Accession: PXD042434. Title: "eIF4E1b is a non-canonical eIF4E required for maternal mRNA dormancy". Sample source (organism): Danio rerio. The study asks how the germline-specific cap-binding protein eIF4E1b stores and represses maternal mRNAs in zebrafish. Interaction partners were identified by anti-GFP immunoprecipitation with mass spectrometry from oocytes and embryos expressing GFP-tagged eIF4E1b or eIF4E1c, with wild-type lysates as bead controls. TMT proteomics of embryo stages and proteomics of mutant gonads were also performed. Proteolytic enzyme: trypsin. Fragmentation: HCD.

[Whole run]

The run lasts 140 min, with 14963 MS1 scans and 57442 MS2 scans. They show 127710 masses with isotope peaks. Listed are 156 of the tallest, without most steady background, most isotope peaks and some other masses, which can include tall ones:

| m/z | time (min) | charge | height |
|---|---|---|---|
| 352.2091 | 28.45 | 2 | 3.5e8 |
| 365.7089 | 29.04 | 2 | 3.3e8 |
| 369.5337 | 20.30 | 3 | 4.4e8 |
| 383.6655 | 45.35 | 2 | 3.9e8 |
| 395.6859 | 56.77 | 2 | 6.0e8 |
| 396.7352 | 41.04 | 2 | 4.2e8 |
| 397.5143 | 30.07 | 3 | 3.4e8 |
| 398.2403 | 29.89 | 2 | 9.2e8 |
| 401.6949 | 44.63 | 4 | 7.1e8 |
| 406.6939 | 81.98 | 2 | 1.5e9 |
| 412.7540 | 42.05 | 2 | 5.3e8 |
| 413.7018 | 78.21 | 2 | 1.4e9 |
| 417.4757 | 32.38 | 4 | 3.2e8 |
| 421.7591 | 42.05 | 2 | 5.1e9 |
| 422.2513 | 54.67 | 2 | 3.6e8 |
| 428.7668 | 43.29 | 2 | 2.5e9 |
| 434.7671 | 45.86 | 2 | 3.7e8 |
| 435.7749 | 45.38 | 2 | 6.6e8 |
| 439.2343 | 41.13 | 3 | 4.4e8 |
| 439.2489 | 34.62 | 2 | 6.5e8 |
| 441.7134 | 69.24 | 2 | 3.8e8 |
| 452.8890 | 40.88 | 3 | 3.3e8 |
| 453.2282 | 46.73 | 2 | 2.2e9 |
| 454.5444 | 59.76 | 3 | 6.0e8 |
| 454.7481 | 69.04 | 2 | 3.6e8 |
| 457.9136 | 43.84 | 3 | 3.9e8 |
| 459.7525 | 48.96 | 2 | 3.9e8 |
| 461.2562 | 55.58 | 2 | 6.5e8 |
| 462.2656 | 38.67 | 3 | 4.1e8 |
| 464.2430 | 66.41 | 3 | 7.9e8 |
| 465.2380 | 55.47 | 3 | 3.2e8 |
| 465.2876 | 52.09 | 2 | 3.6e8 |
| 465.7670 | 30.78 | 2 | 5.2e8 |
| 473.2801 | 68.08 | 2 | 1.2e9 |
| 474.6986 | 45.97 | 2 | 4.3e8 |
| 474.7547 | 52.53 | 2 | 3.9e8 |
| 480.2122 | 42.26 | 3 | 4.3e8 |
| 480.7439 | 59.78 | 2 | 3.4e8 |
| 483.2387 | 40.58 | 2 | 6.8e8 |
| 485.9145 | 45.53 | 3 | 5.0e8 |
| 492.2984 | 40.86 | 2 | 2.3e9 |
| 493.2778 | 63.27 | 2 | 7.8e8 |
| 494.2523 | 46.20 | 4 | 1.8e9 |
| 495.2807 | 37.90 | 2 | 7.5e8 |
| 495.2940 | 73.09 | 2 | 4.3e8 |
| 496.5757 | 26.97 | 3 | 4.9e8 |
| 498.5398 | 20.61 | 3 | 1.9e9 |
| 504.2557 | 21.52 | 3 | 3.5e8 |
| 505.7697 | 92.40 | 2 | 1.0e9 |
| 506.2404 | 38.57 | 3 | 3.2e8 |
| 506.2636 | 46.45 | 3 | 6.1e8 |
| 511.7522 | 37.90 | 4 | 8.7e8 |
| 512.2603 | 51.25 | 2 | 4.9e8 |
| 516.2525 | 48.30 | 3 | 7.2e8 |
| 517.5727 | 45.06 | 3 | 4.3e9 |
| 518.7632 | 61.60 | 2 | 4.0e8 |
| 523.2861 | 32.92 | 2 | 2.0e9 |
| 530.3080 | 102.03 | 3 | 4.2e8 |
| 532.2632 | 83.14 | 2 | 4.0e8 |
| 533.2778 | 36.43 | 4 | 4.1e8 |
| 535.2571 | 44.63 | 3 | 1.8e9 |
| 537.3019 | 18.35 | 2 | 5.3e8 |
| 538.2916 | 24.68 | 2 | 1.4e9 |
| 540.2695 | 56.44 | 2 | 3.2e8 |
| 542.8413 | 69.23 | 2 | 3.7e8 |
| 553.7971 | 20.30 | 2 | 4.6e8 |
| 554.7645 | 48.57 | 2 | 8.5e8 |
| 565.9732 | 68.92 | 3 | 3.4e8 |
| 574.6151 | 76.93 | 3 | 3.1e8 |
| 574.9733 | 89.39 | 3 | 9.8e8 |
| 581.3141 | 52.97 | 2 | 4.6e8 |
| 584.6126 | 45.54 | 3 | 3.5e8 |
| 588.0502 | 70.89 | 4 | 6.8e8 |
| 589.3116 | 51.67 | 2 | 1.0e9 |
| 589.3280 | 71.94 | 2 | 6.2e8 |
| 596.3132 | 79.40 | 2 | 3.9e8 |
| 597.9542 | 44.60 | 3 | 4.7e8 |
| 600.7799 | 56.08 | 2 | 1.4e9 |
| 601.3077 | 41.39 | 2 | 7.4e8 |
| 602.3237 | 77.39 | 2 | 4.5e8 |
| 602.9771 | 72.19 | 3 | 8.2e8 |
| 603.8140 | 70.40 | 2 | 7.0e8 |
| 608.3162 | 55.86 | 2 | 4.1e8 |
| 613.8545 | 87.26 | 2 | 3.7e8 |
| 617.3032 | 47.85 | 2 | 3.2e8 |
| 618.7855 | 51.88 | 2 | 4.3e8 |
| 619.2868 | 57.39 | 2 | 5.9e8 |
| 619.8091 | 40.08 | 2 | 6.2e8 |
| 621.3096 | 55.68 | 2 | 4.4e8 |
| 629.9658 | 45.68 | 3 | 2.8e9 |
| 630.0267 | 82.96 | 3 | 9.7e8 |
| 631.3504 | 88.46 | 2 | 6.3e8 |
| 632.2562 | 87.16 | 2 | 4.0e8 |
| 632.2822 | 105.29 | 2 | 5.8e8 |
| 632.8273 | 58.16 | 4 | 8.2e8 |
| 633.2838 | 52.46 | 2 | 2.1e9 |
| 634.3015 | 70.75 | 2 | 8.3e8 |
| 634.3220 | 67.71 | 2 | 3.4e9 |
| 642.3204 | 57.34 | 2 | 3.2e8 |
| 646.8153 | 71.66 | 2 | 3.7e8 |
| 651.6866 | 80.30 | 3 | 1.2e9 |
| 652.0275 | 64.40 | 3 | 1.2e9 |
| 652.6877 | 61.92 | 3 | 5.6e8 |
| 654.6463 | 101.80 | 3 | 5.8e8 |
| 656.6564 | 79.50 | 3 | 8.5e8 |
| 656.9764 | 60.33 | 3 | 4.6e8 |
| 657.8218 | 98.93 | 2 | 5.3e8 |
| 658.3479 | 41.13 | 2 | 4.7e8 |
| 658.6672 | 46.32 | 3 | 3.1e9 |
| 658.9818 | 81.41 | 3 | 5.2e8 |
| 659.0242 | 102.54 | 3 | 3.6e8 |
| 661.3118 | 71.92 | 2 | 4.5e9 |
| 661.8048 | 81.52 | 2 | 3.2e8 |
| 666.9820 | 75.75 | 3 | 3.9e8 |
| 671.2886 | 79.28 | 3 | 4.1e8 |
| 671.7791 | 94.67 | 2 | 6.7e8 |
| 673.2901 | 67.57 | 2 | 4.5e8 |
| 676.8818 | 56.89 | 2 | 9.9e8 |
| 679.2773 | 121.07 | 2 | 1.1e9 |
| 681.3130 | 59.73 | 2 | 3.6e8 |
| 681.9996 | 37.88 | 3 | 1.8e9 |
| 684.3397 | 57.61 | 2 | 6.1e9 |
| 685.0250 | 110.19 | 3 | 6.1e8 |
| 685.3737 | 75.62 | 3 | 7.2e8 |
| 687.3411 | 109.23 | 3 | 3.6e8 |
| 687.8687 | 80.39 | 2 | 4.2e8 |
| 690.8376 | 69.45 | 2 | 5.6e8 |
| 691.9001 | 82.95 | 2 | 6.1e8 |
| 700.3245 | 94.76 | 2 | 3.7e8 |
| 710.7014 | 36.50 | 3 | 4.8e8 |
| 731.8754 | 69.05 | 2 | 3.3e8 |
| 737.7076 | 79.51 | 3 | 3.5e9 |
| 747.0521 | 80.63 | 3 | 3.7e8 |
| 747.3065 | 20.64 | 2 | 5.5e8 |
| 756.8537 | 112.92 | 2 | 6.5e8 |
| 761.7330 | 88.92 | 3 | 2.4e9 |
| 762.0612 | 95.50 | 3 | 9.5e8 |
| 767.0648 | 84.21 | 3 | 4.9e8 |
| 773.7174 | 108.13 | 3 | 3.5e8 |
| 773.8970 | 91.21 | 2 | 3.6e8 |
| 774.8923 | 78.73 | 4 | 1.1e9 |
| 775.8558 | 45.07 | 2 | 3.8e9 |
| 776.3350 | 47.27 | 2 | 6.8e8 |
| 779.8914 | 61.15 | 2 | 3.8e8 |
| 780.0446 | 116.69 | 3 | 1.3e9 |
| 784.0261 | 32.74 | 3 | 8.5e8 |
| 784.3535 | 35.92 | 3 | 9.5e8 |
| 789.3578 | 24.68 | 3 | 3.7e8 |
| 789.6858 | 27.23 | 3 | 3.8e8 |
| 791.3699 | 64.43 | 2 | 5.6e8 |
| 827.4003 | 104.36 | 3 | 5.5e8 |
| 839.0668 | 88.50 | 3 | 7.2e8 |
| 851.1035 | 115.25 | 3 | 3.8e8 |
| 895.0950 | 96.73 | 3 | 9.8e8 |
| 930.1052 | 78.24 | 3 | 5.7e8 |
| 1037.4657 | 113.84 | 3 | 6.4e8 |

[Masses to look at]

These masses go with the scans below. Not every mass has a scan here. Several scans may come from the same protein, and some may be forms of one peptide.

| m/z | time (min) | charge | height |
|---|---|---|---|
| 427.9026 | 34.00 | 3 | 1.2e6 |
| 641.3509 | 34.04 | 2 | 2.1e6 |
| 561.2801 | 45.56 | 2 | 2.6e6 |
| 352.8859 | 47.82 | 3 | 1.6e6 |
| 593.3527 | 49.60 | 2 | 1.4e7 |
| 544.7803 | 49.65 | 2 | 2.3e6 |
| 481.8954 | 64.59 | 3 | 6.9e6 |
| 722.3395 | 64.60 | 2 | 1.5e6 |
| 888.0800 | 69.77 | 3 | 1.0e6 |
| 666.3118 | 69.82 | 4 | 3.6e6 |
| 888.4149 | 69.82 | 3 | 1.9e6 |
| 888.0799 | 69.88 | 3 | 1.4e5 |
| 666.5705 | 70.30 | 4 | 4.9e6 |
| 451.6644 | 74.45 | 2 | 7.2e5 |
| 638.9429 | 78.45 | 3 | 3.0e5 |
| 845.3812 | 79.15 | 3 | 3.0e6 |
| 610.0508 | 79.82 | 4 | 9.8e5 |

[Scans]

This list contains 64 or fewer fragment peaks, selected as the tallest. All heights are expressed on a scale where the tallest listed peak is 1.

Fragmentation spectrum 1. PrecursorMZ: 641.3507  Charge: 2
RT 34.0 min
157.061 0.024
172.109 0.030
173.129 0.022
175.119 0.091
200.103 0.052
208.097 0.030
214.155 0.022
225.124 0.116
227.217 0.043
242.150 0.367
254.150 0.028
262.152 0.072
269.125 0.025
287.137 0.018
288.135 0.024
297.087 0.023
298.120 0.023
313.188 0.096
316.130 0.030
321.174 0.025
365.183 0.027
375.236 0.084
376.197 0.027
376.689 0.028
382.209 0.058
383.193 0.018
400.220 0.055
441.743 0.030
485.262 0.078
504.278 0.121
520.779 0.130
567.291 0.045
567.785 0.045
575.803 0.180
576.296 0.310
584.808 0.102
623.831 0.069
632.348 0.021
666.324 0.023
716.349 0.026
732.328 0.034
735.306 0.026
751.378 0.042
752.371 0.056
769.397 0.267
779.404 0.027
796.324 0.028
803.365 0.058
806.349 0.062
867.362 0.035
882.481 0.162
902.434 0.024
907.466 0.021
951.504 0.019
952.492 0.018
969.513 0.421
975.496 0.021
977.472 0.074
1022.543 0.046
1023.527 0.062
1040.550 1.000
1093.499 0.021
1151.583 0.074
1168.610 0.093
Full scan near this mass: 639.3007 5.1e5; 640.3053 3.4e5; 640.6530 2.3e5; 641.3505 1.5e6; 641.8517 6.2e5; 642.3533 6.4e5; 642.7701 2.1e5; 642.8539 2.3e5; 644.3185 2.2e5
Identified fragments: 175.12 y1 | 262.15 y2 | 375.24 y3 | 504.28 y4 | 321.17 y5^2 | 769.40 y6 | 882.48 y7 | 441.74 y7^2 | 969.51 y8 | 485.26 y8^2 | 1040.55 y9 | 520.78 y9^2 | 1168.61 y10 | 584.81 y10^2 | 242.15 b2 | 313.19 b3 | 400.22 b4 | 907.47 b8 | 752.37 y6-NH3 | 376.20 y6-H2O^2 | 376.69 y6-NH3^2 | 951.50 y8-H2O | 952.49 y8-NH3 | 1022.54 y9-H2O | 1023.53 y9-NH3 | 1151.58 y10-NH3 | 575.80 y10-H2O^2 | 576.30 y10-NH3^2 | 225.12 b2-NH3 | 382.21 b4-H2O | 383.19 b4-NH3 | 214.16 a2 | 632.35 prec-H2O^2 | 172.11 QA-CO internal | 200.10 QA internal | 269.13 QAS-H2O internal | 287.14 QAS internal
Best candidate: IQASLQHEISR
Conf.: very strong

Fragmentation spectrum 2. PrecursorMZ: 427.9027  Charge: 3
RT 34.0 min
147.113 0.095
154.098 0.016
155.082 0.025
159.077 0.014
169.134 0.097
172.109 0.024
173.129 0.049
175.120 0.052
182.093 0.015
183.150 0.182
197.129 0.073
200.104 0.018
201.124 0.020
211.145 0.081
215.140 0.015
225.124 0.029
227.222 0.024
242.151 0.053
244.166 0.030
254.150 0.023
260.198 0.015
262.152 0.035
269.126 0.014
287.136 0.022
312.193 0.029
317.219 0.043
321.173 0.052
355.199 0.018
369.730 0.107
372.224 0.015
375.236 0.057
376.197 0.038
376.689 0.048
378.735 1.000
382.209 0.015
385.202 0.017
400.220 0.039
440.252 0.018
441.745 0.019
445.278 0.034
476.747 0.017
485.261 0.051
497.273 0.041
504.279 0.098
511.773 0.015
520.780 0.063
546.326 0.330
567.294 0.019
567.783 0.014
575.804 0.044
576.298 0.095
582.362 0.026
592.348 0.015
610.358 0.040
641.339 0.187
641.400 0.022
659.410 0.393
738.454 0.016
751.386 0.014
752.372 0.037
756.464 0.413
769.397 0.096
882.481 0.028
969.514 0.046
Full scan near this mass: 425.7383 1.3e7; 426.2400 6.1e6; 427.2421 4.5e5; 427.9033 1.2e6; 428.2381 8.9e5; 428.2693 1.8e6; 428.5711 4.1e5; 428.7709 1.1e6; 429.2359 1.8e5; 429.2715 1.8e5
Same neutral mass as scan 1, in a different charge state and at about the same time. Recurring here: scan 1's y4, y5^2, y6, y7, y7^2, y8, y8^2 and y9^2.
Identified fragments: 175.12 y1 | 262.15 y2 | 375.24 y3 | 504.28 y4 | 641.34 y5 | 321.17 y5^2 | 769.40 y6 | 385.20 y6^2 | 882.48 y7 | 441.75 y7^2 | 969.51 y8 | 485.26 y8^2 | 520.78 y9^2 | 242.15 b2 | 400.22 b4 | 751.39 y6-H2O | 752.37 y6-NH3 | 376.20 y6-H2O^2 | 376.69 y6-NH3^2 | 476.75 y8-NH3^2 | 511.77 y9-H2O^2 | 575.80 y10-H2O^2 | 576.30 y10-NH3^2 | 225.12 b2-NH3 | 382.21 b4-H2O | 372.22 a4 | 269.13 QAS-H2O internal | 287.14 QAS internal
Best candidate: IQASLQHEISR
Conf.: very strong

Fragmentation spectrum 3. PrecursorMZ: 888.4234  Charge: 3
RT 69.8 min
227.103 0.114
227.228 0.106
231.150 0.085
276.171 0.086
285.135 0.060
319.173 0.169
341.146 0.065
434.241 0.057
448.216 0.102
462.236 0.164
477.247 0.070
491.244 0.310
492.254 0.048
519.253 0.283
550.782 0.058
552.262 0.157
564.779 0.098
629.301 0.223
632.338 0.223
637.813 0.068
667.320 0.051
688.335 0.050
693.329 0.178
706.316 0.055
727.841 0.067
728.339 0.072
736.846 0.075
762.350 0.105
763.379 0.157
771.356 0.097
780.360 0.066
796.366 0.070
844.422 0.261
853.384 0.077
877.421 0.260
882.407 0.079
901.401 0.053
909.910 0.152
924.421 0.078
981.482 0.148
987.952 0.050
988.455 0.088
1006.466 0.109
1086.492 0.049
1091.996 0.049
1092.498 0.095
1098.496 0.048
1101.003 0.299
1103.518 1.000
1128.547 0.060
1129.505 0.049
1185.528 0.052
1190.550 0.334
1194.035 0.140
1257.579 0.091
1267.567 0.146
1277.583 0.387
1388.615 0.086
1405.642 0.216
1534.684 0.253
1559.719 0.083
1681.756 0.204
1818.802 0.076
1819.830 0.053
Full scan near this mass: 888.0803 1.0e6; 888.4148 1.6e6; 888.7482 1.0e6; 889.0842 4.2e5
Identified fragments: 319.17 y3 | 448.22 y4 | 519.25 y5 | 632.34 y6 | 763.38 y7 | 877.42 y8 | 1006.47 y9 | 1103.52 y10 | 552.26 y10^2 | 1190.55 y11 | 1277.58 y12 | 1405.64 y13 | 1534.68 y14 | 1681.76 y15 | 1818.80 y16 | 909.91 y16^2 | 987.95 y18^2 | 1101.00 y20^2 | 1194.04 y22^2 | 1267.57 y23^2 | 276.17 b2 | 462.24 b4 | 688.34 b6 | 844.42 b8 | 981.48 b9 | 491.24 b9^2 | 1128.55 b10 | 564.78 b10^2 | 629.30 b11^2 | 693.33 b12^2 | 736.85 b13^2 | 1559.72 b14 | 780.36 b14^2 | 988.46 y9-H2O | 1086.49 y10-NH3 | 1388.62 y13-NH3 | 901.40 y16-NH3^2 | 1092.00 y20-H2O^2 | 1092.50 y20-NH3^2 | 1185.53 y22-NH3^2 | 727.84 b13-H2O^2 | 771.36 b14-H2O^2 | 434.24 a4 | 882.41 prec-NH3^3 | 227.10 EP internal | 285.14 HF internal | 341.15 PEN internal | 667.32 PEGVHF internal | 728.34 b13-H2O^2+i
Best candidate: KFGEPEGVHFEQSSPENMLAESGR as its M+1 isotope
Conf.: strong

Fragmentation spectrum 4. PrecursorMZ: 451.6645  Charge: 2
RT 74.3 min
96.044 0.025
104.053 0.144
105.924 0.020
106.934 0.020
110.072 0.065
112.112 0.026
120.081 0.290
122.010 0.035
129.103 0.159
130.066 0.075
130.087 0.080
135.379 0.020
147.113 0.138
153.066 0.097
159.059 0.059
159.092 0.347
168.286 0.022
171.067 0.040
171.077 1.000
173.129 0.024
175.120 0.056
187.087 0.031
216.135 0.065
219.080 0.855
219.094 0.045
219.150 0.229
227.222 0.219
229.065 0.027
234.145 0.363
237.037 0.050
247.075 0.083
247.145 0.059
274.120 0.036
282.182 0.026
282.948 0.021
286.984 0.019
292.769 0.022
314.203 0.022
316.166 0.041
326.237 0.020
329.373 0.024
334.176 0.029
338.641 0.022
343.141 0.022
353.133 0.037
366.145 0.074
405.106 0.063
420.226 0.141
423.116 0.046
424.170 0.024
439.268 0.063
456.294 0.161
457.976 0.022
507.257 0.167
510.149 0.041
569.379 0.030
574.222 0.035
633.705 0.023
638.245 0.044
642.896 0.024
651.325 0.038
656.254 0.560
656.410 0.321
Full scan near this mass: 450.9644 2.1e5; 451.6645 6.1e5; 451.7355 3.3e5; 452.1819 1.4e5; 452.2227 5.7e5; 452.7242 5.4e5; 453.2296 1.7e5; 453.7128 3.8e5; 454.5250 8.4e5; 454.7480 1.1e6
Identified fragments: 147.11 y1 | 234.15 y2 | 420.23 y3 | 507.26 y4 | 656.25 y5 | 247.08 b2 | 129.10 y1-H2O | 130.09 y1-NH3 | 216.14 y2-H2O | 638.25 y5-H2O | 229.07 b2-H2O | 219.08 a2 | 237.04 C[+45.9877]S internal | 274.12 SW internal | 405.11 C[+45.9877]SW-H2O internal | 423.12 C[+45.9877]SW internal | 510.15 C[+45.9877]SWS internal | 104.05 imm. M | 159.09 imm. W
Best candidate: DMC[+45.9877]SWSK
Conf.: strong

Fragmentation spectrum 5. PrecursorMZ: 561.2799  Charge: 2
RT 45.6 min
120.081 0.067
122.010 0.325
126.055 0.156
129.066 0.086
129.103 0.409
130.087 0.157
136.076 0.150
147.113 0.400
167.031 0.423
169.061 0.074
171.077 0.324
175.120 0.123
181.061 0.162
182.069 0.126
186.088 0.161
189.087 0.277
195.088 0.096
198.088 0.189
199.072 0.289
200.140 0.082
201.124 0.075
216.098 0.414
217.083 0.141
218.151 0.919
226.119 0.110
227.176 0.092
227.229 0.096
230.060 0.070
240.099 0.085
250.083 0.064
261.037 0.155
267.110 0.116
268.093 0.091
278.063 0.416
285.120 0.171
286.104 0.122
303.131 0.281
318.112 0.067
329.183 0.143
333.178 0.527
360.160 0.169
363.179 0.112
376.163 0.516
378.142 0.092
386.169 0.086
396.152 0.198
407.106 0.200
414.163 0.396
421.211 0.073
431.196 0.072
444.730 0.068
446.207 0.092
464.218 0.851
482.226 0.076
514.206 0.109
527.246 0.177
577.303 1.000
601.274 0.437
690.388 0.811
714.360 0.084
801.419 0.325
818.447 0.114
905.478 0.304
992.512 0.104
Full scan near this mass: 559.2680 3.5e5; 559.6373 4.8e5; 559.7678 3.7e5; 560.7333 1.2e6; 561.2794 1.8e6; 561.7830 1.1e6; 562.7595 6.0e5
Identified fragments: 147.11 y1 | 218.15 y2 | 333.18 y3 | 464.22 y4 | 577.30 y5 | 690.39 y6 | 818.45 y7 | 905.48 y8 | 992.51 y9 | 217.08 b2 | 129.10 y1-H2O | 130.09 y1-NH3 | 200.14 y2-H2O | 201.12 y2-NH3 | 446.21 y4-H2O | 801.42 y7-NH3 | 444.73 y8-NH3^2 | 199.07 b2-H2O | 286.10 b3-H2O | 414.16 b4-H2O | 527.25 b5-H2O | 189.09 a2 | 198.09 SQ-H2O internal | 216.10 SQ internal | 227.18 LL internal | 285.12 SSQ-H2O internal | 303.13 SSQ internal | 318.11 MDA internal | 329.18 SQL internal | 360.16 LMD internal | 431.20 LMDA internal
Best candidate: ESSQLLMDAK
Conf.: very strong

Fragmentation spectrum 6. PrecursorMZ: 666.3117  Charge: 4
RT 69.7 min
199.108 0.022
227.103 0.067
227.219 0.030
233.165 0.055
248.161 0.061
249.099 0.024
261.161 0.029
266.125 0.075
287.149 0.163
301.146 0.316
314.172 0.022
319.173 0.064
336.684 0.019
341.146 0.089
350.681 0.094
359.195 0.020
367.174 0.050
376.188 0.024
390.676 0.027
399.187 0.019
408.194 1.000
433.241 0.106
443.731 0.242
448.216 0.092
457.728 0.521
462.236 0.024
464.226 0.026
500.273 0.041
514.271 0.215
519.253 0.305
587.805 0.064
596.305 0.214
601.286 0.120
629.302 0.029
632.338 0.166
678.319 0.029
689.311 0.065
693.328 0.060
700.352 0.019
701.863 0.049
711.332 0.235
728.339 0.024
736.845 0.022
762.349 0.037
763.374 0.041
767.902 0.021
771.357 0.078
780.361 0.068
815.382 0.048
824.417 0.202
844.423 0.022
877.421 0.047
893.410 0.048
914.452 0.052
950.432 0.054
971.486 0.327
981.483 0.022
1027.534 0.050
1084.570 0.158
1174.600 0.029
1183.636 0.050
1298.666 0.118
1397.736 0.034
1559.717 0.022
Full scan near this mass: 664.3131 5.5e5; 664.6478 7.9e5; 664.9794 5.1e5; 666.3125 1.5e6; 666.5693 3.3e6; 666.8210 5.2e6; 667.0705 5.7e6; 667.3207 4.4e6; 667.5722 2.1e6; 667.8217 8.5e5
Identified fragments: 319.17 y3 | 448.22 y4 | 519.25 y5 | 632.34 y6 | 763.37 y7 | 877.42 y8 | 462.24 b4 | 844.42 b8 | 981.48 b9 | 629.30 b11^2 | 693.33 b12^2 | 736.85 b13^2 | 1559.72 b14 | 780.36 b14^2 | 893.41 b16^2 | 950.43 b17^2 | 771.36 b14-H2O^2
Best candidate: KFGEPEGVHFEQSSPENMLAESGR
Conf.: very strong
Further peaks fit a co-eluting peptide: HQTPHVDVLFIDYGQTK, 3+, precursor 666.68. Ions: 248.16 y2 | 266.13 b2 | 367.17 b3 | 433.24 y4 | 464.23 b4 | 596.31 y5 | 601.29 b5 | 700.35 b6 | 711.33 y6 | 815.38 b7 | 824.42 y7 | 914.45 b8 | 971.49 y8 | 1027.53 b9 | 1084.57 y9 | 1174.60 b10 | 1183.64 y10 | 1298.67 y11 | 1397.74 y12

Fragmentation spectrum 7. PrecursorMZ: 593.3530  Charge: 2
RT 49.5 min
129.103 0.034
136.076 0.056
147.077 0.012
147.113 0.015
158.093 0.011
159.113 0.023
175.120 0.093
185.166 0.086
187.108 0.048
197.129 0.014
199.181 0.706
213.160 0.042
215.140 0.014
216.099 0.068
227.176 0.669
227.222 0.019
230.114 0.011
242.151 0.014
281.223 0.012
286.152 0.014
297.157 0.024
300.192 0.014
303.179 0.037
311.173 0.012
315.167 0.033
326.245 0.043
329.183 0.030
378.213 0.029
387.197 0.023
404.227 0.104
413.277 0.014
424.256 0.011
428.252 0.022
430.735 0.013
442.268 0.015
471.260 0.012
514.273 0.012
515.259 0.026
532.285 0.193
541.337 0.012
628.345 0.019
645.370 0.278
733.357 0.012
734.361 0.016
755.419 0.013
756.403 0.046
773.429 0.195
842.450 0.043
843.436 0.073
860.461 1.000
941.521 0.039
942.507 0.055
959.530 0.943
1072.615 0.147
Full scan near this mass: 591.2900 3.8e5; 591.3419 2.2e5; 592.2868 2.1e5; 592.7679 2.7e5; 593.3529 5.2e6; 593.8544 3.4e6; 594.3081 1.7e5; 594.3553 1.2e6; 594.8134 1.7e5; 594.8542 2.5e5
Identified fragments: 175.12 y1 | 303.18 y2 | 404.23 y3 | 532.29 y4 | 645.37 y5 | 773.43 y6 | 860.46 y7 | 430.74 y7^2 | 959.53 y8 | 1072.62 y9 | 227.18 b2 | 326.25 b3 | 413.28 b4 | 541.34 b5 | 158.09 y1-NH3 | 286.15 y2-NH3 | 387.20 y3-NH3 | 514.27 y4-H2O | 515.26 y4-NH3 | 628.35 y5-NH3 | 755.42 y6-H2O | 756.40 y6-NH3 | 378.21 y6-H2O^2 | 842.45 y7-H2O | 843.44 y7-NH3 | 941.52 y8-H2O | 942.51 y8-NH3 | 471.26 y8-H2O^2 | 199.18 a2 | 159.11 VS-CO internal | 185.17 LV-CO internal | 187.11 VS internal | 213.16 LV internal | 216.10 SQ internal | 230.11 QT internal | 242.15 QL internal | 297.16 VSQ-H2O internal | 300.19 LVS internal | 311.17 SQL-H2O internal | 315.17 VSQ internal | 329.18 SQL internal | 428.25 LVSQ internal
Best candidate: ILVSQLQTQR
Conf.: very strong

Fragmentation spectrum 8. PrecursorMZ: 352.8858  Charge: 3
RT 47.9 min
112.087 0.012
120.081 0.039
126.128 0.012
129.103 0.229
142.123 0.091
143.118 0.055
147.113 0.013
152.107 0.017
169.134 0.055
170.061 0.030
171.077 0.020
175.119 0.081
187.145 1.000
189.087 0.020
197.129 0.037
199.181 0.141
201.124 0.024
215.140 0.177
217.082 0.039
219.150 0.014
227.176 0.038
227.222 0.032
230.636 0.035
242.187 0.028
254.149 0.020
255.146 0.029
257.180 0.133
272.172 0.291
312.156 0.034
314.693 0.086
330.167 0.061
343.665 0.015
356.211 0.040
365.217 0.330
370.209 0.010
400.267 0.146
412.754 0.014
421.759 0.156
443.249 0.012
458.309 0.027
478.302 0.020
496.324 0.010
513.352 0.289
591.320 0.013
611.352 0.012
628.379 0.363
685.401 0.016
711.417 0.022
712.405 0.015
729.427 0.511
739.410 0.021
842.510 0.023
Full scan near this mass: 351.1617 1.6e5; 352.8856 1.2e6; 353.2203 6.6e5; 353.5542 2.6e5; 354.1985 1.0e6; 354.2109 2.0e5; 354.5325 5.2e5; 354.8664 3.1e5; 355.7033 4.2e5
Identified fragments: 175.12 y1 | 272.17 y2 | 400.27 y3 | 513.35 y4 | 257.18 y4^2 | 628.38 y5 | 314.69 y5^2 | 729.43 y6 | 365.22 y6^2 | 842.51 y7 | 421.76 y7^2 | 478.30 y8^2 | 215.14 b2 | 255.15 y2-NH3 | 496.32 y4-NH3 | 611.35 y5-NH3 | 711.42 y6-H2O | 712.41 y6-NH3 | 356.21 y6-H2O^2 | 412.75 y7-H2O^2 | 197.13 b2-H2O | 187.15 a2 | 189.09 TD-CO internal | 199.18 LI-CO internal | 217.08 TD internal | 227.18 LI internal | 242.19 LK internal | 312.16 ITD-H2O internal | 330.17 ITD internal | 443.25 LITD internal | 112.09 imm. R-NH3
Best candidate: TLITDLKPR
Conf.: very strong

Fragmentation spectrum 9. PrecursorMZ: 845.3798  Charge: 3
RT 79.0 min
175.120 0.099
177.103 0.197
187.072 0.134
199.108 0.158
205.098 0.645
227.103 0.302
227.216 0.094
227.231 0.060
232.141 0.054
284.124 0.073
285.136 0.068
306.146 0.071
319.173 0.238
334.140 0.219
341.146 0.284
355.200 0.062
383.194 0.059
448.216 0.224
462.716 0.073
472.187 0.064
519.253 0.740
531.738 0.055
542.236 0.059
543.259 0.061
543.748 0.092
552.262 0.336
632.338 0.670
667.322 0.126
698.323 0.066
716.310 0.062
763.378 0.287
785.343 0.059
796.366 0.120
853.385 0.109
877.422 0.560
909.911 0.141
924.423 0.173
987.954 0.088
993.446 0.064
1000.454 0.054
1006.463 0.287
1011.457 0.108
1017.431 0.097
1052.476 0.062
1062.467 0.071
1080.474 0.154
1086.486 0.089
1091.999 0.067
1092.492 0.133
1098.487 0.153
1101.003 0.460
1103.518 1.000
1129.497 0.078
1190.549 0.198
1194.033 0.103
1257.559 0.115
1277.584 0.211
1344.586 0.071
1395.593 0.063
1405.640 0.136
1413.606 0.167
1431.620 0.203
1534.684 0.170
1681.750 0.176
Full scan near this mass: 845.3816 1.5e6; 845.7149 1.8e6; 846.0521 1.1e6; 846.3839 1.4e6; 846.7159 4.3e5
Against scan 6, this peptide measures about 128.10 Da lighter. Recurring here: that scan's y3, y4, y5, y6, y7 and y8. Shifted by that mass, divided by the ion's charge: that scan's b4 to 334.14 (b3 here), b9 to 853.39 (b8 here), b14 to 1431.62 (b13 here), b14^2 to 716.31 (b13^2 here).
Identified fragments: 175.12 y1 | 232.14 y2 | 319.17 y3 | 448.22 y4 | 519.25 y5 | 632.34 y6 | 763.38 y7 | 877.42 y8 | 1006.46 y9 | 1103.52 y10 | 552.26 y10^2 | 1190.55 y11 | 1277.58 y12 | 1405.64 y13 | 1534.68 y14 | 1681.75 y15 | 909.91 y16^2 | 987.95 y18^2 | 1052.48 y19^2 | 1101.00 y20^2 | 1194.03 y22^2 | 205.10 b2 | 334.14 b3 | 853.39 b8 | 1000.45 b9 | 1129.50 b10 | 1257.56 b11 | 1344.59 b12 | 1431.62 b13 | 716.31 b13^2 | 1086.49 y10-NH3 | 543.26 y10-H2O^2 | 543.75 y10-NH3^2 | 1092.00 y20-H2O^2 | 1092.49 y20-NH3^2 | 1413.61 b13-H2O | 177.10 a2 | 306.15 a3 | 187.07 GE internal | 199.11 EP-CO internal | 227.10 EP internal | 284.12 GEP internal | 285.14 HF internal | 341.15 PEN internal | 383.19 PEGV internal | 472.19 PENM internal | 542.24 HFEQ internal | 667.32 PEGVHF internal
Best candidate: FGEPEGVHFEQSSPENMLAESGR
Conf.: very strong

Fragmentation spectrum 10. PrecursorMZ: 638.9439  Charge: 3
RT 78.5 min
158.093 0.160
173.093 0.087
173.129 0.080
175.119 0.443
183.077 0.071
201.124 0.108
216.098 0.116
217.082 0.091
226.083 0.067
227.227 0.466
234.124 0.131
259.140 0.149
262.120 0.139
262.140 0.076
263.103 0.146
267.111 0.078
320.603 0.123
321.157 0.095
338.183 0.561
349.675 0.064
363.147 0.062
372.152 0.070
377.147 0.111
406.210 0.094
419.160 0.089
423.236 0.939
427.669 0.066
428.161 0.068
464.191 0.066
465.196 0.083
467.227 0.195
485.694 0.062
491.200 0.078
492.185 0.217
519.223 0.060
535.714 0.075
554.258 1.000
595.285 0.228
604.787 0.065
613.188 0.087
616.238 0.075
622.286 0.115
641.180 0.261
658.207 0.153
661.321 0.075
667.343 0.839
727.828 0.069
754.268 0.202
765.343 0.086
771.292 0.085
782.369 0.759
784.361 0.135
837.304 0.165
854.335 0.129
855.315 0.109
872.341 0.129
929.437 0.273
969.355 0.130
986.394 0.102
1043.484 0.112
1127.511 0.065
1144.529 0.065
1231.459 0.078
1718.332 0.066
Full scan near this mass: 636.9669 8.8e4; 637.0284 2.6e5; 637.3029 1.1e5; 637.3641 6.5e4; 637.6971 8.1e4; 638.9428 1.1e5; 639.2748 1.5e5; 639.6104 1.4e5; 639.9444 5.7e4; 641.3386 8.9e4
Identified fragments: 175.12 y1 | 338.18 y2 | 467.23 y3 | 554.26 y4 | 667.34 y5 | 782.37 y6 | 929.44 y7 | 1043.48 y8 | 1144.53 y9 | 372.15 b3 | 658.21 b5 | 771.29 b6 | 872.34 b7 | 986.39 b8 | 158.09 y1-NH3 | 321.16 y2-NH3 | 765.34 y6-NH3 | 1127.51 y9-NH3 | 226.08 b2-NH3 | 491.20 b4-H2O | 492.19 b4-NH3 | 641.18 b5-NH3 | 320.60 b5-H2O^2 | 754.27 b6-NH3 | 377.15 b6-H2O^2 | 854.34 b7-H2O | 855.32 b7-NH3 | 427.67 b7-H2O^2 | 428.16 b7-NH3^2 | 969.36 b8-NH3 | 1231.46 b10-NH3 | 173.13 LS-CO internal | 201.12 LS internal | 216.10 TN internal | 217.08 SE internal | 234.12 NF-CO internal | 262.12 NF internal | 263.10 FD internal | 267.11 EH internal
Best candidate: QNEHC[+45.9877]LTNFDLSEYR
Conf.: strong

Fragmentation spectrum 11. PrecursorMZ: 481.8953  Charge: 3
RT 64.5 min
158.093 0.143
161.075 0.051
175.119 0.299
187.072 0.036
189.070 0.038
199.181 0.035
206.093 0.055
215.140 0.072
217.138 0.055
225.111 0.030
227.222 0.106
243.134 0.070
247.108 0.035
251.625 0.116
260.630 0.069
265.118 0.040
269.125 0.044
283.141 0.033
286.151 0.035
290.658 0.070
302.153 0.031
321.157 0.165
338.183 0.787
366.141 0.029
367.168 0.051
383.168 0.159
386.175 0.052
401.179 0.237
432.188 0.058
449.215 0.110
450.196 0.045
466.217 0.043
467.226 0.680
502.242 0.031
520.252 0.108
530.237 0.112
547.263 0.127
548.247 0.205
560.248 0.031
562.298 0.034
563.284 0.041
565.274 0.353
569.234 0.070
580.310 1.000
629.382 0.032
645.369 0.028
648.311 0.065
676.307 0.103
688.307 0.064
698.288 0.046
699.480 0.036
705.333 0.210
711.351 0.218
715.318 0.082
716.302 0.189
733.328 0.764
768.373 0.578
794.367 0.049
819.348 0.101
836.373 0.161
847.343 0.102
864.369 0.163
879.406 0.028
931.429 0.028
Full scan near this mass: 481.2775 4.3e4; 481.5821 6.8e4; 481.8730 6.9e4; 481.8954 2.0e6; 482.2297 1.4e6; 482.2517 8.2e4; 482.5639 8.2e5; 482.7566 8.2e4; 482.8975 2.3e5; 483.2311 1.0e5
Identified fragments: 175.12 y1 | 338.18 y2 | 467.23 y3 | 580.31 y4 | 290.66 y4^2 | 711.35 y5 | 768.37 y6 | 286.15 b2 | 401.18 b3 | 548.25 b4 | 676.31 b5 | 733.33 b6 | 367.17 b6^2 | 864.37 b7 | 158.09 y1-NH3 | 321.16 y2-NH3 | 449.22 y3-H2O | 450.20 y3-NH3 | 225.11 y3-H2O^2 | 562.30 y4-H2O | 563.28 y4-NH3 | 879.41 y7-NH3 | 269.13 b2-NH3 | 383.17 b3-H2O | 530.24 b4-H2O | 715.32 b6-H2O | 716.30 b6-NH3 | 847.34 b7-NH3 | 520.25 a4 | 648.31 a5 | 705.33 a6 | 836.37 a7 | 161.08 GM-CO internal | 189.07 GM internal | 215.14 LE-CO internal | 243.13 LE internal | 302.15 GML internal | 547.26 RDFQ internal
Best candidate: ERDFQGMLEYR
Conf.: very strong

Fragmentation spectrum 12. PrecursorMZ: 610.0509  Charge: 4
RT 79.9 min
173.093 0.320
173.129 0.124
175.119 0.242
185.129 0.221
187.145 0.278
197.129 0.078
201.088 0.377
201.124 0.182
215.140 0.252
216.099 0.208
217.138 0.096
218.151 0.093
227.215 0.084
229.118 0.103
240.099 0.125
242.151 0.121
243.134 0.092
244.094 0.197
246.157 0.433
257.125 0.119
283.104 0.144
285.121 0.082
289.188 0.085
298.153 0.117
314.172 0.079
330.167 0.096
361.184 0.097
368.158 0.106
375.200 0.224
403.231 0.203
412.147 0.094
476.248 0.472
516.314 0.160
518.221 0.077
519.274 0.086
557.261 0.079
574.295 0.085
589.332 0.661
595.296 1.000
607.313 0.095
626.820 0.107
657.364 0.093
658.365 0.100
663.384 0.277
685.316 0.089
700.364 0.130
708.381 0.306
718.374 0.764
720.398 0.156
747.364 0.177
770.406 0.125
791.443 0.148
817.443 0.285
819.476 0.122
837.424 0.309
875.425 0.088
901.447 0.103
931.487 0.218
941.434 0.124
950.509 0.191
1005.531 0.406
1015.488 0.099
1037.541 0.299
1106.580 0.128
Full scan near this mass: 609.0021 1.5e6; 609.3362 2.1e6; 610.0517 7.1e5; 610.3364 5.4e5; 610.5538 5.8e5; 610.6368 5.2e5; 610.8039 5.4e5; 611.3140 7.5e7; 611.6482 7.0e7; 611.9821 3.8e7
Identified fragments: 175.12 y1 | 246.16 y2 | 361.18 y3 | 595.30 y5 | 298.15 y5^2 | 708.38 y6 | 837.42 y7 | 950.51 y8 | 1037.54 y9 | 519.27 y9^2 | 626.82 y11^2 | 201.09 b2 | 314.17 b3 | 557.26 b5 | 685.32 b6 | 941.43 b8 | 574.30 y10-H2O^2 | 173.09 a2 | 330.17 SLE internal
Best candidate: AELDQQQQMLSQSLELPHDAR
Conf.: very strong

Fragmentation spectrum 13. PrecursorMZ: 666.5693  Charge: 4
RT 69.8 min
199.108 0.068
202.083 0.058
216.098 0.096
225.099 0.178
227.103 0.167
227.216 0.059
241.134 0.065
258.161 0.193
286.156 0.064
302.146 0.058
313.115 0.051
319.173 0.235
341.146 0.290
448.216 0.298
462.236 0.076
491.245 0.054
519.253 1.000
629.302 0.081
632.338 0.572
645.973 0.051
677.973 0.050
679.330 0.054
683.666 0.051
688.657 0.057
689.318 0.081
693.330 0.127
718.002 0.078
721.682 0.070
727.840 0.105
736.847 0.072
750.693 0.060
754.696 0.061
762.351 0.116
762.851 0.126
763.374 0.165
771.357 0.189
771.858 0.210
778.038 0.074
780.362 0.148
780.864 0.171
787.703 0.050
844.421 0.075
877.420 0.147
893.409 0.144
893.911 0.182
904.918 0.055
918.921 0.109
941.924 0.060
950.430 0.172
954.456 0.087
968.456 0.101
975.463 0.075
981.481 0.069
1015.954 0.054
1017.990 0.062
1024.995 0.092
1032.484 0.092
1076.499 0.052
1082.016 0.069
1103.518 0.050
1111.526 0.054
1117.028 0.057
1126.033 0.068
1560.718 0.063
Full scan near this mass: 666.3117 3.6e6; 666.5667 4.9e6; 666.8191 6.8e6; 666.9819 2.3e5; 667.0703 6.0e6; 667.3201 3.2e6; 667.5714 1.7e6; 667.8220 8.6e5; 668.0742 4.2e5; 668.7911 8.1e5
Identified fragments: 319.17 y3 | 448.22 y4 | 519.25 y5 | 632.34 y6 | 763.37 y7 | 877.42 y8 | 1103.52 y10 | 462.24 b4 | 844.42 b8 | 981.48 b9 | 491.25 b9^2 | 629.30 b11^2 | 693.33 b12^2 | 736.85 b13^2 | 780.36 b14^2 | 893.41 b16^2 | 950.43 b17^2 | 1015.95 b18^2 | 302.15 y3-NH3 | 216.10 y4-NH3^2 | 258.16 b2-H2O | 1111.53 b10-NH3 | 727.84 b13-H2O^2 | 771.36 b14-H2O^2 | 941.92 b17-NH3^2 | 199.11 EP-CO internal | 227.10 EP internal | 341.15 PEN internal | 771.86 b14-H2O^2+i | 780.86 b14^2+i | 893.91 b16^2+i
Best candidate: KFGEPEGVHFEQSSPENMLAESGR as its M+1 isotope
Conf.: strong

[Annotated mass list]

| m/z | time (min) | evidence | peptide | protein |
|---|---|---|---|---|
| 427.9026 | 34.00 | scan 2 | IQASLQHEISR | myo5ab |
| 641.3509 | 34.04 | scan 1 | IQASLQHEISR | myo5ab |
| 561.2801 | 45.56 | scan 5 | ESSQLLMDAK | myo5ab |
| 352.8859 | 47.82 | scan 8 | TLITDLKPR | myo5ab |
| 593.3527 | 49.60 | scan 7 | ILVSQLQTQR | myo5ab |
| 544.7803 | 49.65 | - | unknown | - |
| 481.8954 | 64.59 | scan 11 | ERDFQGMLEYR | myo5ab |
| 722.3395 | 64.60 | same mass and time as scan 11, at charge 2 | ERDFQGMLEYR | myo5ab |
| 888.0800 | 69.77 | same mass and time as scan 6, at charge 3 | KFGEPEGVHFEQSSPENMLAESGR | myo5ab |
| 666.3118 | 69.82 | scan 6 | KFGEPEGVHFEQSSPENMLAESGR | myo5ab |
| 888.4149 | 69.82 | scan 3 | KFGEPEGVHFEQSSPENMLAESGR as its M+1 isotope | myo5ab |
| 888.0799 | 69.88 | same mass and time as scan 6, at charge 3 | KFGEPEGVHFEQSSPENMLAESGR | myo5ab |
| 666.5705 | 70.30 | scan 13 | KFGEPEGVHFEQSSPENMLAESGR as its M+1 isotope | myo5ab |
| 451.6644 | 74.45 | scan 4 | DMC[+45.9877]SWSK | myo5ab |
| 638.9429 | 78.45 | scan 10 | QNEHC[+45.9877]LTNFDLSEYR | myo5ab |
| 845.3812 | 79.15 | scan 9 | FGEPEGVHFEQSSPENMLAESGR | myo5ab |
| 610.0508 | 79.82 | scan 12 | AELDQQQQMLSQSLELPHDAR | myo5ab |

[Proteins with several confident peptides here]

- Scans 1, 2, 3, 4, 5, 6, 7, 8, 9, 10, 11, 12 and 13: 10 peptides of Unconventional myosin-Va isoform X2 (myo5ab, A0A8M3API9). These scans cover residues 1294-1303, 1322-1353, 1385-1408, 1416-1426, 1436-1444, 1530-1544, 1654-1660 and 1758-1767 of its 1800 residues.